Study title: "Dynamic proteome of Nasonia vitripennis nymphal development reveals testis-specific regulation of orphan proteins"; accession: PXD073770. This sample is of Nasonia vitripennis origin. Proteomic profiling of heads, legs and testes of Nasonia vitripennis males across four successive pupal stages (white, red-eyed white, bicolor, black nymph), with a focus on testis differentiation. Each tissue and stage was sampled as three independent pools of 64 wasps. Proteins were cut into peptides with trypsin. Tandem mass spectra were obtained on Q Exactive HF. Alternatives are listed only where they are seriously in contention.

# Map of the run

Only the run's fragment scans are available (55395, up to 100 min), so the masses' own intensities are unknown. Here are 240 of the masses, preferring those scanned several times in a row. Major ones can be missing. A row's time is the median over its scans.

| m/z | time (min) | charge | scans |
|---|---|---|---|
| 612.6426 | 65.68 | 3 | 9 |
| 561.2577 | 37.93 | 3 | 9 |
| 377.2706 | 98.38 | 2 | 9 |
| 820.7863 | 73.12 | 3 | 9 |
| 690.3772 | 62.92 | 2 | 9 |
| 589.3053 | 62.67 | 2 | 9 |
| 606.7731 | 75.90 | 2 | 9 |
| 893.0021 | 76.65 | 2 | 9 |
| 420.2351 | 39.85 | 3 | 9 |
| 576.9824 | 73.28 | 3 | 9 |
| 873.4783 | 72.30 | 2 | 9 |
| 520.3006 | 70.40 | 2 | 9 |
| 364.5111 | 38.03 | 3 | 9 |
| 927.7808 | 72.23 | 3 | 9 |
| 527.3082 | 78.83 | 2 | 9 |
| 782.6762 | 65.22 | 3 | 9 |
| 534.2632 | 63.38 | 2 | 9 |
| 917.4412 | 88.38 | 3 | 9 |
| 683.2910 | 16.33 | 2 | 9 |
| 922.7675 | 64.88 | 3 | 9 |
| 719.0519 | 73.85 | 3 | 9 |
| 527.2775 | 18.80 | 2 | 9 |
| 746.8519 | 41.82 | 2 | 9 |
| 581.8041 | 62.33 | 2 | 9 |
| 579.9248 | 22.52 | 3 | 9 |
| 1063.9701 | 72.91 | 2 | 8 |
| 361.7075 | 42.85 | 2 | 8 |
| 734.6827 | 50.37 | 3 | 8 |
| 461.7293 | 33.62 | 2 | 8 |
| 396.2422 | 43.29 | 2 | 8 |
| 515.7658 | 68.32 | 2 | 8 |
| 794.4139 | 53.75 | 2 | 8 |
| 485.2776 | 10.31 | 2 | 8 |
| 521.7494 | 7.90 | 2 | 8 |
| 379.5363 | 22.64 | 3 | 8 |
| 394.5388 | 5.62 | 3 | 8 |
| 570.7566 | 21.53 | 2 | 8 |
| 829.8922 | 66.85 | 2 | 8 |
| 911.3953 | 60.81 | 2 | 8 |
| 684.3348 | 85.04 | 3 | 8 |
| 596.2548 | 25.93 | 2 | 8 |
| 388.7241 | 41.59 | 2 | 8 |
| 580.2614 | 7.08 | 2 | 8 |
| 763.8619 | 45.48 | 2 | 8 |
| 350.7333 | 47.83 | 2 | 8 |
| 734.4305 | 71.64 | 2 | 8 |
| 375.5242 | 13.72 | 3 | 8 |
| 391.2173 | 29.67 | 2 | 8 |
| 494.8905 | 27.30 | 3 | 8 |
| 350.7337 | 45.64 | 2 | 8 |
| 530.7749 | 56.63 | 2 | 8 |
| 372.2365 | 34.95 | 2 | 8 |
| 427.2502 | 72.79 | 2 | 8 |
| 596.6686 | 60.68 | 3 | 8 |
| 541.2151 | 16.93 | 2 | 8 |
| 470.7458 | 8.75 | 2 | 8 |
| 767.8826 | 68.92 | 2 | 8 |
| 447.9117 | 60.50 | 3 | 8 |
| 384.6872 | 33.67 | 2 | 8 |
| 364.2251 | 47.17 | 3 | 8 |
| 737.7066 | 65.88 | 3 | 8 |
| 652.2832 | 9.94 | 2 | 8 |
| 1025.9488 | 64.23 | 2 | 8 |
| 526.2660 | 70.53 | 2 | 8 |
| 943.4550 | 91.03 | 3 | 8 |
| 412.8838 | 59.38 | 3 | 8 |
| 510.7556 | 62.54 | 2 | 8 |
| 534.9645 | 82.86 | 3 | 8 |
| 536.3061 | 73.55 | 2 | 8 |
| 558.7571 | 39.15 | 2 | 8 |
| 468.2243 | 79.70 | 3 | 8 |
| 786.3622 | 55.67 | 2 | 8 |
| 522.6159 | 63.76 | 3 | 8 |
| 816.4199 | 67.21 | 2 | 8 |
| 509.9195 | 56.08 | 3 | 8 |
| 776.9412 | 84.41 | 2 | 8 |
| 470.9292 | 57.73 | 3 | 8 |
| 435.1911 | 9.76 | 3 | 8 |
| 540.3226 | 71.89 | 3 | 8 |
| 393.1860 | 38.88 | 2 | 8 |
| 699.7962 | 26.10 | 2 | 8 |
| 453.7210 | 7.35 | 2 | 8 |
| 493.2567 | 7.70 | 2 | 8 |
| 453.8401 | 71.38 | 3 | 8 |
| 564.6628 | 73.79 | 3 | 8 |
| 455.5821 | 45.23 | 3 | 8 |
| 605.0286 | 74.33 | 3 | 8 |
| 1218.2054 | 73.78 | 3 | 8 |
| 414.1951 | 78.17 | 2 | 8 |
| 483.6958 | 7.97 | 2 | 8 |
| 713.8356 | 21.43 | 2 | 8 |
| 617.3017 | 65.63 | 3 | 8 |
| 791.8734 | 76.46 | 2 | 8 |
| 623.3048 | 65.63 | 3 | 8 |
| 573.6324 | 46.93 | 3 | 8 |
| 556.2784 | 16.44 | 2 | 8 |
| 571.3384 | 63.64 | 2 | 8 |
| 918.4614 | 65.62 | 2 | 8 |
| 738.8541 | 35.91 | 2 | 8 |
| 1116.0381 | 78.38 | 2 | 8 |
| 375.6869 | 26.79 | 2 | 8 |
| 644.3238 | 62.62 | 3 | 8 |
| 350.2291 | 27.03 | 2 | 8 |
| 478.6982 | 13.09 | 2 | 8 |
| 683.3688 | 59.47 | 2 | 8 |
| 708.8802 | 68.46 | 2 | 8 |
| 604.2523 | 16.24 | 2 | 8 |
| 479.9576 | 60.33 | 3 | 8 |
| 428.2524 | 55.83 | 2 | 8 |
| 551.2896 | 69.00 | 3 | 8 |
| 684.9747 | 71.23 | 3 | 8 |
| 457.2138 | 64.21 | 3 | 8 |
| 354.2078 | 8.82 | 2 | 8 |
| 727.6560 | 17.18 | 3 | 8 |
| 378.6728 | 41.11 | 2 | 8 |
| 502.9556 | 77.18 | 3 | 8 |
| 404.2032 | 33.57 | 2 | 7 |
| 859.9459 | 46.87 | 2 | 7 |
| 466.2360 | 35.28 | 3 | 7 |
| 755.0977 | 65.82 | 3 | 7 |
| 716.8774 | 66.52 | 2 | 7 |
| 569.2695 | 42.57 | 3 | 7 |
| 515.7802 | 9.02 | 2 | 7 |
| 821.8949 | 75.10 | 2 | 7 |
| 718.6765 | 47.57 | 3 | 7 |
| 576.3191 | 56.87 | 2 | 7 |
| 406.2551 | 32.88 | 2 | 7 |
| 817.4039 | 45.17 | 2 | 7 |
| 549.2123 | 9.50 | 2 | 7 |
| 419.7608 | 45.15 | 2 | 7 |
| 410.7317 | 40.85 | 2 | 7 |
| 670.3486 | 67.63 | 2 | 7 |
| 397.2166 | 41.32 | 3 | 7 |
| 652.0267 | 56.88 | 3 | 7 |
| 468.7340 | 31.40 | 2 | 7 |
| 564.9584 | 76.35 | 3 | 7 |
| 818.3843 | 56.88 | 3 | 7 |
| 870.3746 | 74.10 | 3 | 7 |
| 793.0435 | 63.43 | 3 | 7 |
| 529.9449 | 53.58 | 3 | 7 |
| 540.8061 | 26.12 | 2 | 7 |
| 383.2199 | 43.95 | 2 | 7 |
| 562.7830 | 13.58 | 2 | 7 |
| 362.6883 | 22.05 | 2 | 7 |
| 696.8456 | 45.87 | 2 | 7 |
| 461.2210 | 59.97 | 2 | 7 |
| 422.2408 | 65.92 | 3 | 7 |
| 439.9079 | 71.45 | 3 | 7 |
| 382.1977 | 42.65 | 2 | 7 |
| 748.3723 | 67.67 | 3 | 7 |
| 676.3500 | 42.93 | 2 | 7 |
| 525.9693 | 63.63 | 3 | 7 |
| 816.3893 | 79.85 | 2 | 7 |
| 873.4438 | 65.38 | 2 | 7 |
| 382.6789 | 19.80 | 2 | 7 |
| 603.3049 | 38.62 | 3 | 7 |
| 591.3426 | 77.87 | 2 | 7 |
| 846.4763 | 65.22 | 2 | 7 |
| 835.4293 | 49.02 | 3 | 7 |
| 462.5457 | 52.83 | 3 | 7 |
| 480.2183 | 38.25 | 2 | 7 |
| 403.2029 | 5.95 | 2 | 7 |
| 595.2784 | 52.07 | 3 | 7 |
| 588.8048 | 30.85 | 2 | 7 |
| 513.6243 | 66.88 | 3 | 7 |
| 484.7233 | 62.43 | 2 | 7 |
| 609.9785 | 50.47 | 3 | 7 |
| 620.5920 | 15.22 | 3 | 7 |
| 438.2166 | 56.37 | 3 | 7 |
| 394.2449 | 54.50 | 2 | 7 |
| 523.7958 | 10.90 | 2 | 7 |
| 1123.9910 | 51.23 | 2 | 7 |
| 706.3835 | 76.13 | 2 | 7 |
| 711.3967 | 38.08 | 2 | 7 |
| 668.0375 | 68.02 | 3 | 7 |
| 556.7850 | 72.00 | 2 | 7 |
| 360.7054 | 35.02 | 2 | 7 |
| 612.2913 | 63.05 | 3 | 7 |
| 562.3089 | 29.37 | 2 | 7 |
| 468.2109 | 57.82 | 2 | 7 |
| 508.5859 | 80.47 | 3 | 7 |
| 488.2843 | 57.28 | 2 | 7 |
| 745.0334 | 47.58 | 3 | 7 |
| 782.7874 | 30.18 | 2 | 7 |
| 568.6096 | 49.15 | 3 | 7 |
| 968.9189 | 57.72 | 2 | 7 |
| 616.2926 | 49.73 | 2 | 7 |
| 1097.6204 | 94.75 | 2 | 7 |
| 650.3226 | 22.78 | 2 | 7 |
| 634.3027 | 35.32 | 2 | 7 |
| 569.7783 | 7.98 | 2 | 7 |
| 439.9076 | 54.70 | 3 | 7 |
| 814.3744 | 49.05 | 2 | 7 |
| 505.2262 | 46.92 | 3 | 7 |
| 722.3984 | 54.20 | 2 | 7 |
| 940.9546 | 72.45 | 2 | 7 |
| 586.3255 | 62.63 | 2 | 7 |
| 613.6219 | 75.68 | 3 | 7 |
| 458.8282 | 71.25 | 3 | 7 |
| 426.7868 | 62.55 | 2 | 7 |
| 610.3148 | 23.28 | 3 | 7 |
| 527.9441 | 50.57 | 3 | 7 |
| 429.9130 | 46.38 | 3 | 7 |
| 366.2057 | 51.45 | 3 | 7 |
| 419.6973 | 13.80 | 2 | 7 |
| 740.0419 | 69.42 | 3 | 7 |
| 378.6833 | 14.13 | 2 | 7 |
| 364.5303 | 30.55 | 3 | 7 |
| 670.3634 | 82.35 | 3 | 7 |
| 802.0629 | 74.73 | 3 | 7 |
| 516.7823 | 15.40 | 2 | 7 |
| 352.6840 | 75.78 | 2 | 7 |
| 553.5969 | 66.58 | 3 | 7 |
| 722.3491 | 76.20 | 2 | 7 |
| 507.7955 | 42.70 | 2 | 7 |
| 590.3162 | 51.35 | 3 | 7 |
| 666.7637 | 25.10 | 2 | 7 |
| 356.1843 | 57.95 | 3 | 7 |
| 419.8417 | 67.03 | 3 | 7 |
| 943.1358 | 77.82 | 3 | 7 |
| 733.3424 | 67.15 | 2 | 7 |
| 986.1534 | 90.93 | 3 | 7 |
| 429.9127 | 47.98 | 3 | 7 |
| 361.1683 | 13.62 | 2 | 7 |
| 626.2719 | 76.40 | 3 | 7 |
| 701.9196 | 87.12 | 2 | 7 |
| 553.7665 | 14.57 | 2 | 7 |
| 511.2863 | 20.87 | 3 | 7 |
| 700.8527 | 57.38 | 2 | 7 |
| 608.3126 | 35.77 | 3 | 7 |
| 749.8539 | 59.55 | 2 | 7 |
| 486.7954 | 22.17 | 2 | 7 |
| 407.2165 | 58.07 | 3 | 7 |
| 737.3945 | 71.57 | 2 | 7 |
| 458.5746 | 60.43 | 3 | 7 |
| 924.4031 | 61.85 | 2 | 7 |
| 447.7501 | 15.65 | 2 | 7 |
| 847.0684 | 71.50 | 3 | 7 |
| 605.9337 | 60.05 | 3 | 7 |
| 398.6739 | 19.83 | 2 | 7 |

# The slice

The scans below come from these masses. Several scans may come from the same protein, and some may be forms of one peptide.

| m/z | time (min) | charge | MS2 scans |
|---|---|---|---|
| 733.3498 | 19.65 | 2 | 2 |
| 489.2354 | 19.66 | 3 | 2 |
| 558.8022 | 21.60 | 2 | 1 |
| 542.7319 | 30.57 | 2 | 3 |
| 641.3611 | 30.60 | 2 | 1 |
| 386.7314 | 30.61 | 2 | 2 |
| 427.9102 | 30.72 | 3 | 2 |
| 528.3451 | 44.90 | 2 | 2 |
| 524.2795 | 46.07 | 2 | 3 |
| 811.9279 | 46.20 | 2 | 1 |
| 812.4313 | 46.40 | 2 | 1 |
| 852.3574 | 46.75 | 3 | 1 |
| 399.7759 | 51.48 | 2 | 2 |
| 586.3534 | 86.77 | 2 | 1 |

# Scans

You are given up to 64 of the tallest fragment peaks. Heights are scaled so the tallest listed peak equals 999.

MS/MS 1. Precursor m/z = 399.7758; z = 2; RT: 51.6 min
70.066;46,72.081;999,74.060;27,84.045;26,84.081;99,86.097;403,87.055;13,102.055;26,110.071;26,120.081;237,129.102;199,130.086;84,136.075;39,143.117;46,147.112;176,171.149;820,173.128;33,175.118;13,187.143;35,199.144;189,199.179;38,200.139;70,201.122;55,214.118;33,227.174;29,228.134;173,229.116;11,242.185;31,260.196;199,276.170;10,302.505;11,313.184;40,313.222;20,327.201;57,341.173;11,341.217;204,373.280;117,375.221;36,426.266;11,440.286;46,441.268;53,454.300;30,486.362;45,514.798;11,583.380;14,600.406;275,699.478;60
Fragment matches: 72.081 imm(V) | 84.081 imm(K-NH3) | 86.097 imm(L/I) | 87.055 imm(N) | 129.102 y1-H2O | 130.086 y1-NH3 | 147.112 y1 | 171.149 a2 | 199.144 b2 | 199.179 internal IL-CO | 200.139 internal NI-CO | 214.118 internal VN | 227.174 internal IL | 228.134 internal NI | 242.185 y2-H2O | 260.196 y2 | 313.184 b3 | 327.201 internal VNI | 341.217 internal NIL | 373.280 y3 | 426.266 b4 | 440.286 internal VNIL | 454.300 internal NILL | 486.362 y4 | 583.380 y5-NH3 | 600.406 y5 | 699.478 y6
Likeliest peptide: VVNILLK [secure]
From: 26S proteasome non-ATPase regulatory subunit 10 (100123841, A0A7M7GCR7)

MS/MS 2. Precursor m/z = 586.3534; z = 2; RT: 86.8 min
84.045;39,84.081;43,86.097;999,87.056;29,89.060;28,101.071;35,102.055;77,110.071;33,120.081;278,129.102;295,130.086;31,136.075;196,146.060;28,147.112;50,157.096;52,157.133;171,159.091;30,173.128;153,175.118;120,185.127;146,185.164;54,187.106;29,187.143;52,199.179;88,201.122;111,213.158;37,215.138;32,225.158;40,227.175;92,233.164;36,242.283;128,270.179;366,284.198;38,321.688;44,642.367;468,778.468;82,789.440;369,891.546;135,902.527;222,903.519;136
Fragment matches: 86.097 imm(L/I) | 120.081 imm(F) | 129.102 a2 | 157.096 b2 | 157.133 internal LA-CO | 159.091 imm(W) | 175.118 y1 | 185.127 internal LA | 185.164 internal VI-CO | 199.179 internal IL-CO | 213.158 internal VI | 227.175 internal IL | 270.179 b3 | 321.688 y5 2+ | 642.367 y5 | 789.440 y6 | 902.527 y7
Likeliest peptide: GVILFPWLAR [secure]
From: ApaG domain-containing protein (A0A7M7G515)

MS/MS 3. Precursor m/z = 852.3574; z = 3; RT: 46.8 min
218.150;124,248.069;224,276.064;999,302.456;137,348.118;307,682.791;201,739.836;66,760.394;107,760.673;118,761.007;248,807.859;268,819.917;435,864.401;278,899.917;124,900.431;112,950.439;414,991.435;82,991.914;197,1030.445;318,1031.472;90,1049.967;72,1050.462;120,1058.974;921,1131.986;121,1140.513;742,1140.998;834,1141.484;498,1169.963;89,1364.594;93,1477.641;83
Fragment matches: 218.150 y2 | 248.069 a2 | 276.064 b2 | 682.791 y11 2+ | 760.394 y6 | 760.673 y19 3+ | 761.007 y19 3+ M+1 | 807.859 y13 2+ | 864.401 y14 2+ | 899.917 y15 2+ | 950.439 y16 2+ | 1030.445 y17 2+ | 1049.967 y18-H2O 2+ | 1050.462 y18-NH3 2+ | 1058.974 y18 2+ | 1131.986 y19-NH3 2+ | 1140.513 y19 2+ | 1364.594 y11 | 1477.641 y12
Likeliest peptide: DC(cam)YGC(cam)TALHLAC(cam)EEDRQEEAK [secure]
From: 26S proteasome non-ATPase regulatory subunit 10 (100123841, A0A7M7GCR7)

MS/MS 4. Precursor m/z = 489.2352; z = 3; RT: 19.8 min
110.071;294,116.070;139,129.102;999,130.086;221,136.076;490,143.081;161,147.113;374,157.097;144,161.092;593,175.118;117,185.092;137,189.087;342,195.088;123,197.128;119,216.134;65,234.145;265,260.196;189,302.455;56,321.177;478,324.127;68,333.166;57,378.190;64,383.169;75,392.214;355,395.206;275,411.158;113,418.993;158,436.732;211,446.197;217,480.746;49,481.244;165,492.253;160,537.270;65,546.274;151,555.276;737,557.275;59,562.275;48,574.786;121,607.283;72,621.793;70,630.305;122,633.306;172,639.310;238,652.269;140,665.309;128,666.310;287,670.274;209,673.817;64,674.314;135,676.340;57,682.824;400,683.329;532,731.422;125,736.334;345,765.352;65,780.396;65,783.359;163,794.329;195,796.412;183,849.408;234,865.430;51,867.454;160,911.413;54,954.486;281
Fragment matches: 110.071 imm(H) | 129.102 y1-H2O | 130.086 y1-NH3 | 136.076 imm(Y) | 147.113 y1 | 161.092 y3 2+ | 189.087 b2 | 195.088 internal GH | 216.134 y2-H2O | 234.145 y2 | 321.177 y3 | 324.127 internal EGH | 333.166 y6-H2O 2+ | 392.214 y4 | 411.158 internal SEGH | 537.270 y5-H2O | 546.274 y10 2+ | 555.276 y5 | 574.786 y11 2+ | 630.305 y12-H2O 2+ | 639.310 y12 2+ | 652.269 b7-H2O | 666.310 y6-NH3 | 670.274 b7 | 673.817 y13-H2O 2+ | 674.314 y13-NH3 2+ | 682.824 y13 2+ | 683.329 y6 | 765.352 b8-H2O | 783.359 b8 | 796.412 y7 | 867.454 y8 | 911.413 b9 | 954.486 y9
Likeliest peptide: TSEGHSALQYASSK [secure]
From: 26S proteasome non-ATPase regulatory subunit 10 (100123841, A0A7M7GCR7)

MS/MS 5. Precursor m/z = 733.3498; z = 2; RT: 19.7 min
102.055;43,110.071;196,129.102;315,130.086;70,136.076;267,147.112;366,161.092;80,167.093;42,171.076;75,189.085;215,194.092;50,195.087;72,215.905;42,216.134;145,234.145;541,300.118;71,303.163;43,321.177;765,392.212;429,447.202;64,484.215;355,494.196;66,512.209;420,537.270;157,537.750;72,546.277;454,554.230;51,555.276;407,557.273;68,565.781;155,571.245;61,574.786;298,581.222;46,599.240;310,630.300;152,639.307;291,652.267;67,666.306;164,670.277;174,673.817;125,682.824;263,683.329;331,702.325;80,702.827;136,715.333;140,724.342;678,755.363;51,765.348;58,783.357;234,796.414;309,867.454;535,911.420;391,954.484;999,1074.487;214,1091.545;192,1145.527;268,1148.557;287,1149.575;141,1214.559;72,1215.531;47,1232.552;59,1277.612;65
The same neutral mass as scan 4, in a different charge state and at about the same time. Shared peaks include that scan's y6, y7, y8, y9, y10 2+, y11 2+, y12 2+ and y13 2+.
Fragment matches: 102.055 imm(E) | 110.071 imm(H) | 129.102 y1-H2O | 130.086 y1-NH3 | 136.076 imm(Y) | 147.112 y1 | 161.092 a2 | 167.093 internal GH-CO | 171.076 b2-H2O | 189.085 b2 | 195.087 internal GH | 216.134 y2-H2O | 234.145 y2 | 300.118 b3-H2O | 303.163 y3-H2O | 321.177 y3 | 392.212 y4 | 447.202 b9-H2O 2+ | 484.215 a5 | 494.196 b5-H2O | 512.209 b5 | 537.270 y5-H2O | 537.750 b10 2+ | 546.277 y10 2+ | 555.276 y5 | 565.781 y11-H2O 2+ | 571.245 a6 | 574.786 y11 2+ | 581.222 b6-H2O | 599.240 b6 | 630.300 y12-H2O 2+ | 639.307 y12 2+ | 652.267 b7-H2O | 666.306 y6-NH3 | 670.277 b7 | 673.817 y13-H2O 2+ | 682.824 y13 2+ | 683.329 y6 | 724.342 prec-H2O 2+ | 755.363 a8 | 765.348 b8-H2O | 783.357 b8 | 796.414 y7 | 867.454 y8 | 911.420 b9 | 954.484 y9 | 1074.487 b10 | 1091.545 y10 | 1145.527 b11 | 1148.557 y11 | 1215.531 b12-NH3 | 1232.552 b12 | 1277.612 y12
Likeliest peptide: TSEGHSALQYASSK [secure]
From: 26S proteasome non-ATPase regulatory subunit 10 (100123841, A0A7M7GCR7)

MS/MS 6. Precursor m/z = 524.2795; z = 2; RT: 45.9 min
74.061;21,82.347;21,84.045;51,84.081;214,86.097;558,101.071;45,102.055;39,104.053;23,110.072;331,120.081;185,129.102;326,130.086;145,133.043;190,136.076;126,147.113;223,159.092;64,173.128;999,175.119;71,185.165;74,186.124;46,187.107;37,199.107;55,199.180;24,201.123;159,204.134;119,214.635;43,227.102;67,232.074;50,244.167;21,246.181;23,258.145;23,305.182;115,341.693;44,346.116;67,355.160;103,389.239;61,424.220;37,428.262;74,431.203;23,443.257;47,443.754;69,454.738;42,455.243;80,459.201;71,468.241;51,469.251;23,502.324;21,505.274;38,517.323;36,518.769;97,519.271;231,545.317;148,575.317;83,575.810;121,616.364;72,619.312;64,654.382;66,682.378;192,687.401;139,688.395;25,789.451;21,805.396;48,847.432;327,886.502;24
Fragment matches: 84.045 imm(E-H2O) | 84.081 imm(K-NH3) | 86.097 imm(L/I) | 102.055 imm(E) | 129.102 y1-H2O | 130.086 y1-NH3 | 133.043 imm(C(cam)) | 147.113 y1 | 173.128 a2 | 201.123 b2 | 258.145 y2-H2O | 346.116 internal C(cam)AN | 389.239 y3 | 424.220 y7 2+ | 459.201 internal IC(cam)AN | 502.324 y4 | 616.364 y5 | 687.401 y6 | 847.432 y7
Likeliest peptide: SIC(cam)ANLLEK [secure]
From: 26S proteasome non-ATPase regulatory subunit 10 (100123841, A0A7M7GCR7)

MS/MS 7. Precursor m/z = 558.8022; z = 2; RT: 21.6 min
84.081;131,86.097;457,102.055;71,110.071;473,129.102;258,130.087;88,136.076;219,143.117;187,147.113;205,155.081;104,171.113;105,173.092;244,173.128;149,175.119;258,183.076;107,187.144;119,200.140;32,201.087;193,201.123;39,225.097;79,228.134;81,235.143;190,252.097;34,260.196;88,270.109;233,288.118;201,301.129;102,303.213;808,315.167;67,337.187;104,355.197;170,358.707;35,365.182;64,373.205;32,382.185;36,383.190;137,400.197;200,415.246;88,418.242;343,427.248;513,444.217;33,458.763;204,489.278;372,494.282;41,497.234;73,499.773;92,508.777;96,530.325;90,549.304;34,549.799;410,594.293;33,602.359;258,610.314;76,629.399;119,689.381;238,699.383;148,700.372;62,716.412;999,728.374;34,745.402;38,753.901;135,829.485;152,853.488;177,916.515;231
Fragment matches: 84.081 imm(K-NH3) | 86.097 imm(L/I) | 102.055 a1 | 173.092 a2 | 173.128 internal SI-CO | 175.119 y1 | 183.076 b2-H2O | 200.140 internal IN-CO | 201.087 b2 | 201.123 internal SI | 228.134 internal IN | 270.109 b3-H2O | 288.118 b3 | 303.213 y2 | 315.167 internal SIN | 358.707 y6 2+ | 383.190 b4-H2O | 415.246 y7 2+ | 418.242 y3 | 458.763 y8 2+ | 489.278 y4 | 494.282 y9 2+ | 497.234 b5-H2O | 549.799 prec-H2O 2+ | 602.359 y5 | 610.314 b6-H2O | 699.383 y6-NH3 | 716.412 y6 | 829.485 y7 | 916.515 y8
Likeliest peptide: EASINIADKR [secure]
From: 26S proteasome non-ATPase regulatory subunit 10 (100123841, A0A7M7GCR7)
Probable second peptide in the scan: VYHSVAAQLK, charge 2, m/z 558.31; its peaks: 147.113 y1 | 260.196 y2 | 400.197 b3 | 530.325 y5 | 629.399 y6 | 728.374 b7 | 853.488 y8

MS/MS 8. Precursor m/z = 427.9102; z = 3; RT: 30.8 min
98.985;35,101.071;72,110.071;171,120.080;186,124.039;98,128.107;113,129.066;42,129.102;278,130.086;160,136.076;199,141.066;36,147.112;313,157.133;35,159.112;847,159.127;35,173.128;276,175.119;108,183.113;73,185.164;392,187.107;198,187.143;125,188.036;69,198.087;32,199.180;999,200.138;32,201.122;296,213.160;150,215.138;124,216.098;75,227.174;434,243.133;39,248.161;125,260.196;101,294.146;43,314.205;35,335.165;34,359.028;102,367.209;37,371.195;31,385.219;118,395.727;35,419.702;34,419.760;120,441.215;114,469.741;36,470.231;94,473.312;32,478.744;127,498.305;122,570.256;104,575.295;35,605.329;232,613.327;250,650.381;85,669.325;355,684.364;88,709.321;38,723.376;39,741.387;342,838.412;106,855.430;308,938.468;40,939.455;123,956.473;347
Fragment matches: 101.071 internal GA-CO | 110.071 imm(H) | 129.066 internal GA | 129.102 y1-H2O | 130.086 y1-NH3 | 147.112 y1 | 173.128 internal VT-CO | 183.113 internal VT-H2O | 185.164 internal LV-CO | 198.087 internal TN-H2O | 199.180 a2 | 201.122 internal VT | 213.160 internal LV | 216.098 internal TN | 227.174 b2 | 248.161 y2 | 314.205 internal LVT | 367.209 y3-H2O | 371.195 y7 2+ | 385.219 y3 | 419.702 y8-NH3 2+ | 469.741 y9-H2O 2+ | 470.231 y9-NH3 2+ | 478.744 y9 2+ | 498.305 y4 | 613.327 y5 | 684.364 y6 | 723.376 y7-H2O | 741.387 y7 | 838.412 y8-NH3 | 855.430 y8 | 938.468 y9-H2O | 939.455 y9-NH3 | 956.473 y9
Likeliest peptide: ILVTNGADLHTK [secure]
From: 26S proteasome non-ATPase regulatory subunit 10 (100123841, A0A7M7GCR7)
Probable second peptide in the scan: SVVEFM(ox)K, charge 2, m/z 428.22; its peaks: 187.107 b2 | 294.146 y2 | 441.215 y3 | 570.256 y4 | 669.325 y5 | 709.321 b6

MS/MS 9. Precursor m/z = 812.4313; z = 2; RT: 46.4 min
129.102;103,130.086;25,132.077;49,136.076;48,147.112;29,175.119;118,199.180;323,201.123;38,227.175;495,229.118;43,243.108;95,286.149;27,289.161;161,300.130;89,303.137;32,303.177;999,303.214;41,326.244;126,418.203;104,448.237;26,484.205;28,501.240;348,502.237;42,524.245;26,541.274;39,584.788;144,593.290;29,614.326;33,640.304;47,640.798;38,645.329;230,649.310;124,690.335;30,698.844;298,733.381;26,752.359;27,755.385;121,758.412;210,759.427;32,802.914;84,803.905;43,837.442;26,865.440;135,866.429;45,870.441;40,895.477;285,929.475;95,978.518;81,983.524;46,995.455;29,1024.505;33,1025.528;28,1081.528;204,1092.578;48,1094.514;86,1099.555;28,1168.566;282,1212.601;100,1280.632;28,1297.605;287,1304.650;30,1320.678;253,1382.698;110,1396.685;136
Fragment matches: 175.119 y1 | 199.180 a2 | 201.123 internal VE-CO | 227.175 b2 | 229.118 internal VE | 286.149 y2-NH3 | 303.177 y2 | 326.244 b3 | 418.203 y3 | 448.237 y7 2+ | 541.274 y9 2+ | 584.788 y10 2+ | 640.304 y11-H2O 2+ | 640.798 y11-NH3 2+ | 645.329 y5 | 649.310 y11 2+ | 690.335 y12-NH3 2+ | 698.844 y12 2+ | 755.385 y13 2+ | 758.412 y6 | 802.914 prec-H2O 2+ | 837.442 a8 | 865.440 b8 | 895.477 y7 | 978.518 b9 | 1024.505 y8 | 1081.528 y9 | 1092.578 b10 | 1168.566 y10 | 1297.605 y11 | 1320.678 b12 | 1396.685 y12
Likeliest peptide: LLVESGEHLNIDQR with an M+1 precursor [secure]
From: 26S proteasome non-ATPase regulatory subunit 10 (100123841, A0A7M7GCR7)

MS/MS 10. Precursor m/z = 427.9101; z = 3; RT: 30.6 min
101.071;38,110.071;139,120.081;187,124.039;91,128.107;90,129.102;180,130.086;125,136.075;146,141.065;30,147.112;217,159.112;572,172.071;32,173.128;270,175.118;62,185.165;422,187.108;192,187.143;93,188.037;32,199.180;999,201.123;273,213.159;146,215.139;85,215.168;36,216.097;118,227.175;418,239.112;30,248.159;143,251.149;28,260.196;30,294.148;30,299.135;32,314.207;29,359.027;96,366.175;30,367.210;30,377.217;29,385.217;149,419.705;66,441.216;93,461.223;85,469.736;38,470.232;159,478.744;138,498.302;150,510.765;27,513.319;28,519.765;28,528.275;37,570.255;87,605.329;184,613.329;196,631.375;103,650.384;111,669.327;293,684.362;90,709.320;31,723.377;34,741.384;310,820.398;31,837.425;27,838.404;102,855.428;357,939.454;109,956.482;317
Same precursor as scan 8 and at about the same time. The peaks in common include scan 8's y3, y4, y5, y6, y7, y8, y9 and y9 2+.
Fragment matches: 110.071 imm(H) | 129.102 y1-H2O | 130.086 y1-NH3 | 147.112 y1 | 172.071 internal NG | 173.128 internal VT-CO | 185.165 internal LV-CO | 199.180 a2 | 201.123 internal VT | 213.159 internal LV | 216.097 internal TN | 227.175 b2 | 239.112 internal HT | 248.159 y2 | 251.149 internal LH | 314.207 internal LVT | 366.175 internal DLH | 367.210 y3-H2O | 385.217 y3 | 419.705 y8-NH3 2+ | 469.736 y9-H2O 2+ | 470.232 y9-NH3 2+ | 478.744 y9 2+ | 498.302 y4 | 519.765 y10-NH3 2+ | 528.275 y10 2+ | 613.329 y5 | 684.362 y6 | 723.377 y7-H2O | 741.384 y7 | 837.425 y8-H2O | 838.404 y8-NH3 | 855.428 y8 | 939.454 y9-NH3 | 956.482 y9
Likeliest peptide: ILVTNGADLHTK [secure]
From: 26S proteasome non-ATPase regulatory subunit 10 (100123841, A0A7M7GCR7)

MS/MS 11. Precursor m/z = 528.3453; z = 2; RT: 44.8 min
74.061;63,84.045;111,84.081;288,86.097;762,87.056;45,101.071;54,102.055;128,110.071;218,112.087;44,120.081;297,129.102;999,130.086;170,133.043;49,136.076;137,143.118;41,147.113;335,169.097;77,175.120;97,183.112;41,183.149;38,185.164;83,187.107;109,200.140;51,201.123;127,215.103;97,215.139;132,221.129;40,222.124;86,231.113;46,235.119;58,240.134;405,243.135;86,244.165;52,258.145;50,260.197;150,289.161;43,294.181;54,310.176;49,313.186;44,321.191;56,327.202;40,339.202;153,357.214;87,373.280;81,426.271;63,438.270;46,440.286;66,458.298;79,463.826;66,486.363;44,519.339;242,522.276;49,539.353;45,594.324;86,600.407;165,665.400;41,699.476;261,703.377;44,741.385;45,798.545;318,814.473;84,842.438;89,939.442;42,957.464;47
Compared with scan 1, this peptide measures about 257.14 Da heavier. Recurring here: that scan's y1, y2, y3, y4, y5 and y6.
Fragment matches: 84.045 imm(E-H2O) | 84.081 imm(K-NH3) | 86.097 imm(L/I) | 87.056 imm(N) | 102.055 a1 | 129.102 y1-H2O | 130.086 y1-NH3 | 147.113 y1 | 240.134 b2-H2O | 258.145 b2 | 260.197 y2 | 313.186 internal VVN | 327.202 internal VNI | 339.202 b3-H2O | 357.214 b3 | 373.280 y3 | 426.271 internal VVNI | 438.270 b4-H2O | 440.286 internal VNIL | 463.826 y8 2+ | 486.363 y4 | 519.339 prec-H2O 2+ | 600.407 y5 | 665.400 b6-H2O | 699.476 y6 | 798.545 y7
Likeliest peptide: EKVVNILLK [secure]
From: 26S proteasome non-ATPase regulatory subunit 10 (100123841, A0A7M7GCR7)

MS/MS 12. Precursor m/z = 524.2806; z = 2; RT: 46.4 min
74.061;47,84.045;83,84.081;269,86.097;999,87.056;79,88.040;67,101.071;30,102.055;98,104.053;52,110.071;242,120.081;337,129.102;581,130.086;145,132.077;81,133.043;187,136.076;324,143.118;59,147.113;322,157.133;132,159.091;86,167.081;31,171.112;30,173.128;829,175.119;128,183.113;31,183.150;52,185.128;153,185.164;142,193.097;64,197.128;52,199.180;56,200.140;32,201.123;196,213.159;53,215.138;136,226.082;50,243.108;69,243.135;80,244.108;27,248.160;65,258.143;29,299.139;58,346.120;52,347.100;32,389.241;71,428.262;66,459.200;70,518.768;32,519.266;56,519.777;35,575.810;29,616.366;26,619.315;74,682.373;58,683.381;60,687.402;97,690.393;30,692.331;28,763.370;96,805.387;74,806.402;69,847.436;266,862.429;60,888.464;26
The same precursor as scan 6 and at about the same time. Shared peaks include scan 6's b2, y1, y3, y5, y6 and y7.
Fragment matches: 84.045 imm(E-H2O) | 84.081 imm(K-NH3) | 86.097 imm(L/I) | 87.056 imm(N) | 102.055 imm(E) | 129.102 y1-H2O | 130.086 y1-NH3 | 133.043 imm(C(cam)) | 147.113 y1 | 173.128 a2 | 183.113 b2-H2O | 201.123 b2 | 258.143 y2-H2O | 346.120 internal C(cam)AN | 389.241 y3 | 459.200 internal IC(cam)AN | 616.366 y5 | 687.402 y6 | 847.436 y7
Likeliest peptide: SIC(cam)ANLLEK [secure]
From: 26S proteasome non-ATPase regulatory subunit 10 (100123841, A0A7M7GCR7)

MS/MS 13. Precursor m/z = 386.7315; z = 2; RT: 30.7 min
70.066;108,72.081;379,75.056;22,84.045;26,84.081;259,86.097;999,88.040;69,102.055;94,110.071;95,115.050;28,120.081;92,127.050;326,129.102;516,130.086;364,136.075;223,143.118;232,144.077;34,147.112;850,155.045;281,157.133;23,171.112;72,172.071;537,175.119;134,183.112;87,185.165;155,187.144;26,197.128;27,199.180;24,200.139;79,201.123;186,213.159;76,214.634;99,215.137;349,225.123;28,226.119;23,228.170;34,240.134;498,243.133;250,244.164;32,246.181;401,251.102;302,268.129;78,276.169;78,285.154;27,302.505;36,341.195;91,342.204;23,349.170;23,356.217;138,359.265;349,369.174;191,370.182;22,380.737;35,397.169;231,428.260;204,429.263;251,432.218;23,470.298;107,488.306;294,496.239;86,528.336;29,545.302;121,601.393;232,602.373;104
Fragment matches: 72.081 imm(V) | 84.045 imm(E-H2O) | 84.081 imm(K-NH3) | 86.097 imm(L/I) | 102.055 imm(E) | 129.102 y1-H2O | 130.086 y1-NH3 | 144.077 a2 | 147.112 y1 | 155.045 b2-NH3 | 172.071 b2 | 185.165 internal IV-CO | 213.159 internal IV | 215.137 internal LE-CO | 225.123 internal LE-H2O | 228.170 y2-H2O | 243.133 internal LE | 246.181 y2 | 268.129 b3-NH3 | 285.154 b3 | 342.204 internal EIV | 356.217 internal LEI | 359.265 y3 | 397.169 b4-NH3 | 470.298 y4-H2O | 488.306 y4 | 601.393 y5
Likeliest peptide: GNLEIVK [secure]
From: 26S proteasome non-ATPase regulatory subunit 10 (100123841, A0A7M7GCR7)

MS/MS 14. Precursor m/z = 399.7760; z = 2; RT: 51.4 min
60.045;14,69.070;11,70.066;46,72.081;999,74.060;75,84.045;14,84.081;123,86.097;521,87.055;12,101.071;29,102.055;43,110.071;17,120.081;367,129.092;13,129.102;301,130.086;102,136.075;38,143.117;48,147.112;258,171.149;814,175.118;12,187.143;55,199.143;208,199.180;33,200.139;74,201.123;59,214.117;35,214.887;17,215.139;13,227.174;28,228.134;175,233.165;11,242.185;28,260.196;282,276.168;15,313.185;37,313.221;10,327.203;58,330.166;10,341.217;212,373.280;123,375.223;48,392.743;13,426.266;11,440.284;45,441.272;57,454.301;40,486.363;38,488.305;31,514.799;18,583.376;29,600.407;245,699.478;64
The same precursor as scan 1 and at about the same time. Recurring here: scan 1's b3, b4, y1, y2, y3, y4, y5 and y6.
Fragment matches: 72.081 imm(V) | 84.081 imm(K-NH3) | 86.097 imm(L/I) | 87.055 imm(N) | 129.102 y1-H2O | 130.086 y1-NH3 | 147.112 y1 | 171.149 a2 | 199.143 b2 | 199.180 internal IL-CO | 200.139 internal NI-CO | 214.117 internal VN | 227.174 internal IL | 228.134 internal NI | 242.185 y2-H2O | 260.196 y2 | 313.185 b3 | 327.203 internal VNI | 341.217 internal NIL | 373.280 y3 | 426.266 b4 | 440.284 internal VNIL | 454.301 internal NILL | 486.363 y4 | 583.376 y5-NH3 | 600.407 y5 | 699.478 y6
Likeliest peptide: VVNILLK [secure]
From: 26S proteasome non-ATPase regulatory subunit 10 (100123841, A0A7M7GCR7)

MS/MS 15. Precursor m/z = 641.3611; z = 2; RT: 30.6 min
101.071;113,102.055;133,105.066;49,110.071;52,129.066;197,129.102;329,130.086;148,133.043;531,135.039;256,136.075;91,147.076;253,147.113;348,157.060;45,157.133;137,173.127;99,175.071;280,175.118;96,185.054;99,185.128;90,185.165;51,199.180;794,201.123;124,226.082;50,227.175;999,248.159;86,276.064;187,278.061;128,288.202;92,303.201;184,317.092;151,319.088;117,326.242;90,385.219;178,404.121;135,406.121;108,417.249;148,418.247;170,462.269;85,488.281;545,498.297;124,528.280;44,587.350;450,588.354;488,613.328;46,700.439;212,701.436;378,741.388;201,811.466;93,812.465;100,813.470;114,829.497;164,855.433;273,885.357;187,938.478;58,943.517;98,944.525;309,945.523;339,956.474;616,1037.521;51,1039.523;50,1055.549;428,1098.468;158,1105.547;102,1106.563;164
Same neutral mass as scan 10, at another charge and at about the same time. Shared peaks include scan 10's y2, y3, y4, y5, y7, y8, y9 and y10 2+.
Fragment matches: 110.071 imm(H) | 129.102 y1-H2O | 130.086 y1-NH3 | 147.113 y1 | 199.180 a2 | 227.175 b2 | 248.159 y2 | 326.242 b3 | 385.219 y3 | 498.297 y4 | 528.280 y10 2+ | 613.328 y5 | 741.388 y7 | 855.433 y8 | 938.478 y9-H2O | 956.474 y9 | 1037.521 y10-H2O | 1055.549 y10
Likeliest peptide: ILVTNGADLHTK [secure]
From: 26S proteasome non-ATPase regulatory subunit 10 (100123841, A0A7M7GCR7)

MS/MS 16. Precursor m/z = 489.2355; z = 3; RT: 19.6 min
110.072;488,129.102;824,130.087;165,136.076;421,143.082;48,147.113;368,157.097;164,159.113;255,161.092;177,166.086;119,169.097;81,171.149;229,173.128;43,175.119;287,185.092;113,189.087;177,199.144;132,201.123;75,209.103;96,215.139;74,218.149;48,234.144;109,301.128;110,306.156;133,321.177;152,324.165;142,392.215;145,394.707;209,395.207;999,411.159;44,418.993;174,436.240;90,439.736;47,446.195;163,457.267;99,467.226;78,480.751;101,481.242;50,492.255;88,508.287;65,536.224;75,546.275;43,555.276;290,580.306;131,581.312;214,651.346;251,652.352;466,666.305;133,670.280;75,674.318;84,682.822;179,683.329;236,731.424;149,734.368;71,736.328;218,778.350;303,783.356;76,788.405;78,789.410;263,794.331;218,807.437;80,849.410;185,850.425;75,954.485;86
Same neutral mass as scan 5, in a different charge state and at about the same time. Recurring here: that scan's y2, y3, y4, y5, y6, y9, y10 2+ and y13 2+.
Fragment matches: 110.072 imm(H) | 129.102 y1-H2O | 130.087 y1-NH3 | 136.076 imm(Y) | 147.113 y1 | 161.092 y3 2+ | 189.087 b2 | 234.144 y2 | 321.177 y3 | 392.215 y4 | 411.159 internal SEGH | 546.275 y10 2+ | 555.276 y5 | 666.305 y6-NH3 | 670.280 b7 | 674.318 y13-NH3 2+ | 682.822 y13 2+ | 683.329 y6 | 783.356 b8 | 850.425 y8-NH3 | 954.485 y9
Likeliest peptide: TSEGHSALQYASSK [secure]
From: 26S proteasome non-ATPase regulatory subunit 10 (100123841, A0A7M7GCR7)

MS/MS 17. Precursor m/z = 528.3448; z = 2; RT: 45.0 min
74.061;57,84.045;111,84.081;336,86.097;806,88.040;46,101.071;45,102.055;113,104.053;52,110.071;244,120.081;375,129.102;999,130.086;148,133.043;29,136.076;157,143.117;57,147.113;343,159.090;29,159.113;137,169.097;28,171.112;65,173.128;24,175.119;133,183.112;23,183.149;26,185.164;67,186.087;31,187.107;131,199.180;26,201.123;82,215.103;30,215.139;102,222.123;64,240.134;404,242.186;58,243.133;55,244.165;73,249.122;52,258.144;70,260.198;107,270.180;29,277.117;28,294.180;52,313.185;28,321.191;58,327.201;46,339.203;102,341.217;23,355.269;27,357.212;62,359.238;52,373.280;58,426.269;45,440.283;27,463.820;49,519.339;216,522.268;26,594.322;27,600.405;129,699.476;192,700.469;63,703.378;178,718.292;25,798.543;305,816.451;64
Same precursor as scan 11 and at about the same time. Recurring here: that scan's b3, y1, y2, y3, y5, y6, y7 and y8 2+.
Fragment matches: 84.045 imm(E-H2O) | 84.081 imm(K-NH3) | 86.097 imm(L/I) | 102.055 a1 | 129.102 y1-H2O | 130.086 y1-NH3 | 147.113 y1 | 240.134 b2-H2O | 242.186 y2-H2O | 258.144 b2 | 260.198 y2 | 313.185 internal VVN | 327.201 internal VNI | 339.203 b3-H2O | 341.217 internal NIL | 355.269 y3-H2O | 357.212 b3 | 373.280 y3 | 426.269 internal VVNI | 440.283 internal VNIL | 463.820 y8 2+ | 519.339 prec-H2O 2+ | 600.405 y5 | 699.476 y6 | 798.543 y7
Likeliest peptide: EKVVNILLK [secure]
From: 26S proteasome non-ATPase regulatory subunit 10 (100123841, A0A7M7GCR7)

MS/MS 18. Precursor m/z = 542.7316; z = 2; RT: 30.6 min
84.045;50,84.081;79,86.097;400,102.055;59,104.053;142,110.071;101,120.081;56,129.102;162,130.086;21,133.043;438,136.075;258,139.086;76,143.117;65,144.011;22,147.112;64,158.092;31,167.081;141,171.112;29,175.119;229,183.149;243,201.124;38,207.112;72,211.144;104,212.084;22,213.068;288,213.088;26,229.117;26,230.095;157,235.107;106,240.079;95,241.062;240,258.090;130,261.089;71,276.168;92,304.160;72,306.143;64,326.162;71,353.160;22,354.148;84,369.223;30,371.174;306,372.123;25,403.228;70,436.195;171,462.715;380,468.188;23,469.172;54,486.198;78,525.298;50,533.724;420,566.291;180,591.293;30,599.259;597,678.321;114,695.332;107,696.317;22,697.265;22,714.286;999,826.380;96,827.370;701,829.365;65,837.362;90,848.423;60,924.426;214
Fragment matches: 86.097 imm(L/I) | 133.043 a1 | 136.075 imm(Y) | 158.092 y1-NH3 | 175.119 y1 | 183.149 internal PL-CO | 201.124 internal LD-CO | 211.144 internal PL | 229.117 internal LD | 230.095 a2 | 240.079 b2-H2O | 258.090 b2 | 276.168 y2 | 353.160 b3-H2O | 371.174 b3 | 436.195 y3 | 462.715 y7 2+ | 468.188 b4-H2O | 486.198 b4 | 533.724 prec-H2O 2+ | 599.259 y4 | 697.265 y5-NH3 | 714.286 y5 | 827.370 y6 | 924.426 y7
Likeliest peptide: C(cam)PLDYC(cam)TR [secure]
From: 26S proteasome non-ATPase regulatory subunit 10 (100123841, A0A7M7GCR7)

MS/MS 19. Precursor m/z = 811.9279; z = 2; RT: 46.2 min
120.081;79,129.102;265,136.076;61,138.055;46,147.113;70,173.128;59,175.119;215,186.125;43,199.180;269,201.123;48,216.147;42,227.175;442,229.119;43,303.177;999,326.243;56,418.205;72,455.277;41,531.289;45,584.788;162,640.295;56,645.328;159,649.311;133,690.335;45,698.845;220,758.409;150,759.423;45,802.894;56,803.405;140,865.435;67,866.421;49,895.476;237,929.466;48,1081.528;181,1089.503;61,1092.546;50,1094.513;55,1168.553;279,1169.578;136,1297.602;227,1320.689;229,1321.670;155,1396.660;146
Fragment matches: 175.119 y1 | 199.180 a2 | 201.123 internal VE-CO | 227.175 b2 | 229.119 internal VE | 303.177 y2 | 326.243 b3 | 418.205 y3 | 531.289 y4 | 584.788 y10 2+ | 640.295 y11-H2O 2+ | 645.328 y5 | 649.311 y11 2+ | 690.335 y12-NH3 2+ | 698.845 y12 2+ | 758.409 y6 | 803.405 prec-NH3 2+ | 865.435 b8 | 895.476 y7 | 1081.528 y9 | 1168.553 y10 | 1297.602 y11 | 1320.689 b12 | 1396.660 y12
Likeliest peptide: LLVESGEHLNIDQR [secure]
From: 26S proteasome non-ATPase regulatory subunit 10 (100123841, A0A7M7GCR7)

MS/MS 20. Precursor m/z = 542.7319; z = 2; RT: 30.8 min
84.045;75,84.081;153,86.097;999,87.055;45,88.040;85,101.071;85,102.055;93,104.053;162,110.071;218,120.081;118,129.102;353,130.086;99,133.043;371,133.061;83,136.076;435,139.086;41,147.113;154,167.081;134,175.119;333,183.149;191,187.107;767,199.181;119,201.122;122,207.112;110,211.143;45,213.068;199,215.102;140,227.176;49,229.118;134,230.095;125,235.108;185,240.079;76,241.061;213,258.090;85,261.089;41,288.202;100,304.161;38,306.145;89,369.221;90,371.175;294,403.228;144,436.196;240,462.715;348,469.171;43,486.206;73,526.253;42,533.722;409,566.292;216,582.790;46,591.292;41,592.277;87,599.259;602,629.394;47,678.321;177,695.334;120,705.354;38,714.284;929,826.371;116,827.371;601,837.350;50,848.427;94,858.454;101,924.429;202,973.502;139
The same precursor as scan 18 and at about the same time. Recurring here: that scan's b4, y1, y3, y4, y5, y6, y7 and y7 2+.
Fragment matches: 86.097 imm(L/I) | 88.040 imm(D) | 133.043 a1 | 136.076 imm(Y) | 175.119 y1 | 183.149 internal PL-CO | 201.122 internal LD-CO | 211.143 internal PL | 229.118 internal LD | 230.095 a2 | 240.079 b2-H2O | 258.090 b2 | 371.175 b3 | 436.196 y3 | 462.715 y7 2+ | 486.206 b4 | 533.722 prec-H2O 2+ | 599.259 y4 | 714.284 y5 | 827.371 y6 | 924.429 y7
Likeliest peptide: C(cam)PLDYC(cam)TR [secure]
From: 26S proteasome non-ATPase regulatory subunit 10 (100123841, A0A7M7GCR7)

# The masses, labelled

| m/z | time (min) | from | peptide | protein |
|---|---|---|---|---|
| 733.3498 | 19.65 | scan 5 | TSEGHSALQYASSK | 26S proteasome non-ATPase regulatory subunit 10 (A0A7M7GCR7) |
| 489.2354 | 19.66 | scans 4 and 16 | TSEGHSALQYASSK | 26S proteasome non-ATPase regulatory subunit 10 (A0A7M7GCR7) |
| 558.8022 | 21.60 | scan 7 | EASINIADKR | 26S proteasome non-ATPase regulatory subunit 10 (A0A7M7GCR7) |
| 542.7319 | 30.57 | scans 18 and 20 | C(cam)PLDYC(cam)TR | 26S proteasome non-ATPase regulatory subunit 10 (A0A7M7GCR7) |
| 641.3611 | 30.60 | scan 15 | ILVTNGADLHTK | 26S proteasome non-ATPase regulatory subunit 10 (A0A7M7GCR7) |
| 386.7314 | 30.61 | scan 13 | GNLEIVK | 26S proteasome non-ATPase regulatory subunit 10 (A0A7M7GCR7) |
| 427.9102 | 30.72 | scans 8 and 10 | ILVTNGADLHTK | 26S proteasome non-ATPase regulatory subunit 10 (A0A7M7GCR7) |
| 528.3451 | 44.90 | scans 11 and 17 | EKVVNILLK | 26S proteasome non-ATPase regulatory subunit 10 (A0A7M7GCR7) |
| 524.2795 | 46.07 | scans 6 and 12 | SIC(cam)ANLLEK | 26S proteasome non-ATPase regulatory subunit 10 (A0A7M7GCR7) |
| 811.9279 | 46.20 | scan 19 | LLVESGEHLNIDQR | 26S proteasome non-ATPase regulatory subunit 10 (A0A7M7GCR7) |
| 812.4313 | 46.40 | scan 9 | LLVESGEHLNIDQR with an M+1 precursor | 26S proteasome non-ATPase regulatory subunit 10 (A0A7M7GCR7) |
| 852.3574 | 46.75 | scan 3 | DC(cam)YGC(cam)TALHLAC(cam)EEDRQEEAK | 26S proteasome non-ATPase regulatory subunit 10 (A0A7M7GCR7) |
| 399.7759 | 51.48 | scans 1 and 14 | VVNILLK | 26S proteasome non-ATPase regulatory subunit 10 (A0A7M7GCR7) |
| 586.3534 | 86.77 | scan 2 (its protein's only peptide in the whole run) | GVILFPWLAR | ApaG domain-containing protein (A0A7M7G515) (rests on one peptide) |

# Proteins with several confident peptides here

- Scans 1, 3, 4, 5, 6, 7, 8, 9, 10, 11, 12, 13, 14, 15, 16, 17, 18, 19 and 20: 10 peptides of 26S proteasome non-ATPase regulatory subunit 10 (100123841, A0A7M7GCR7). These scans cover residues 90-98, 107-120, 124-142, 154-207 and 213-220 of its 236 residues.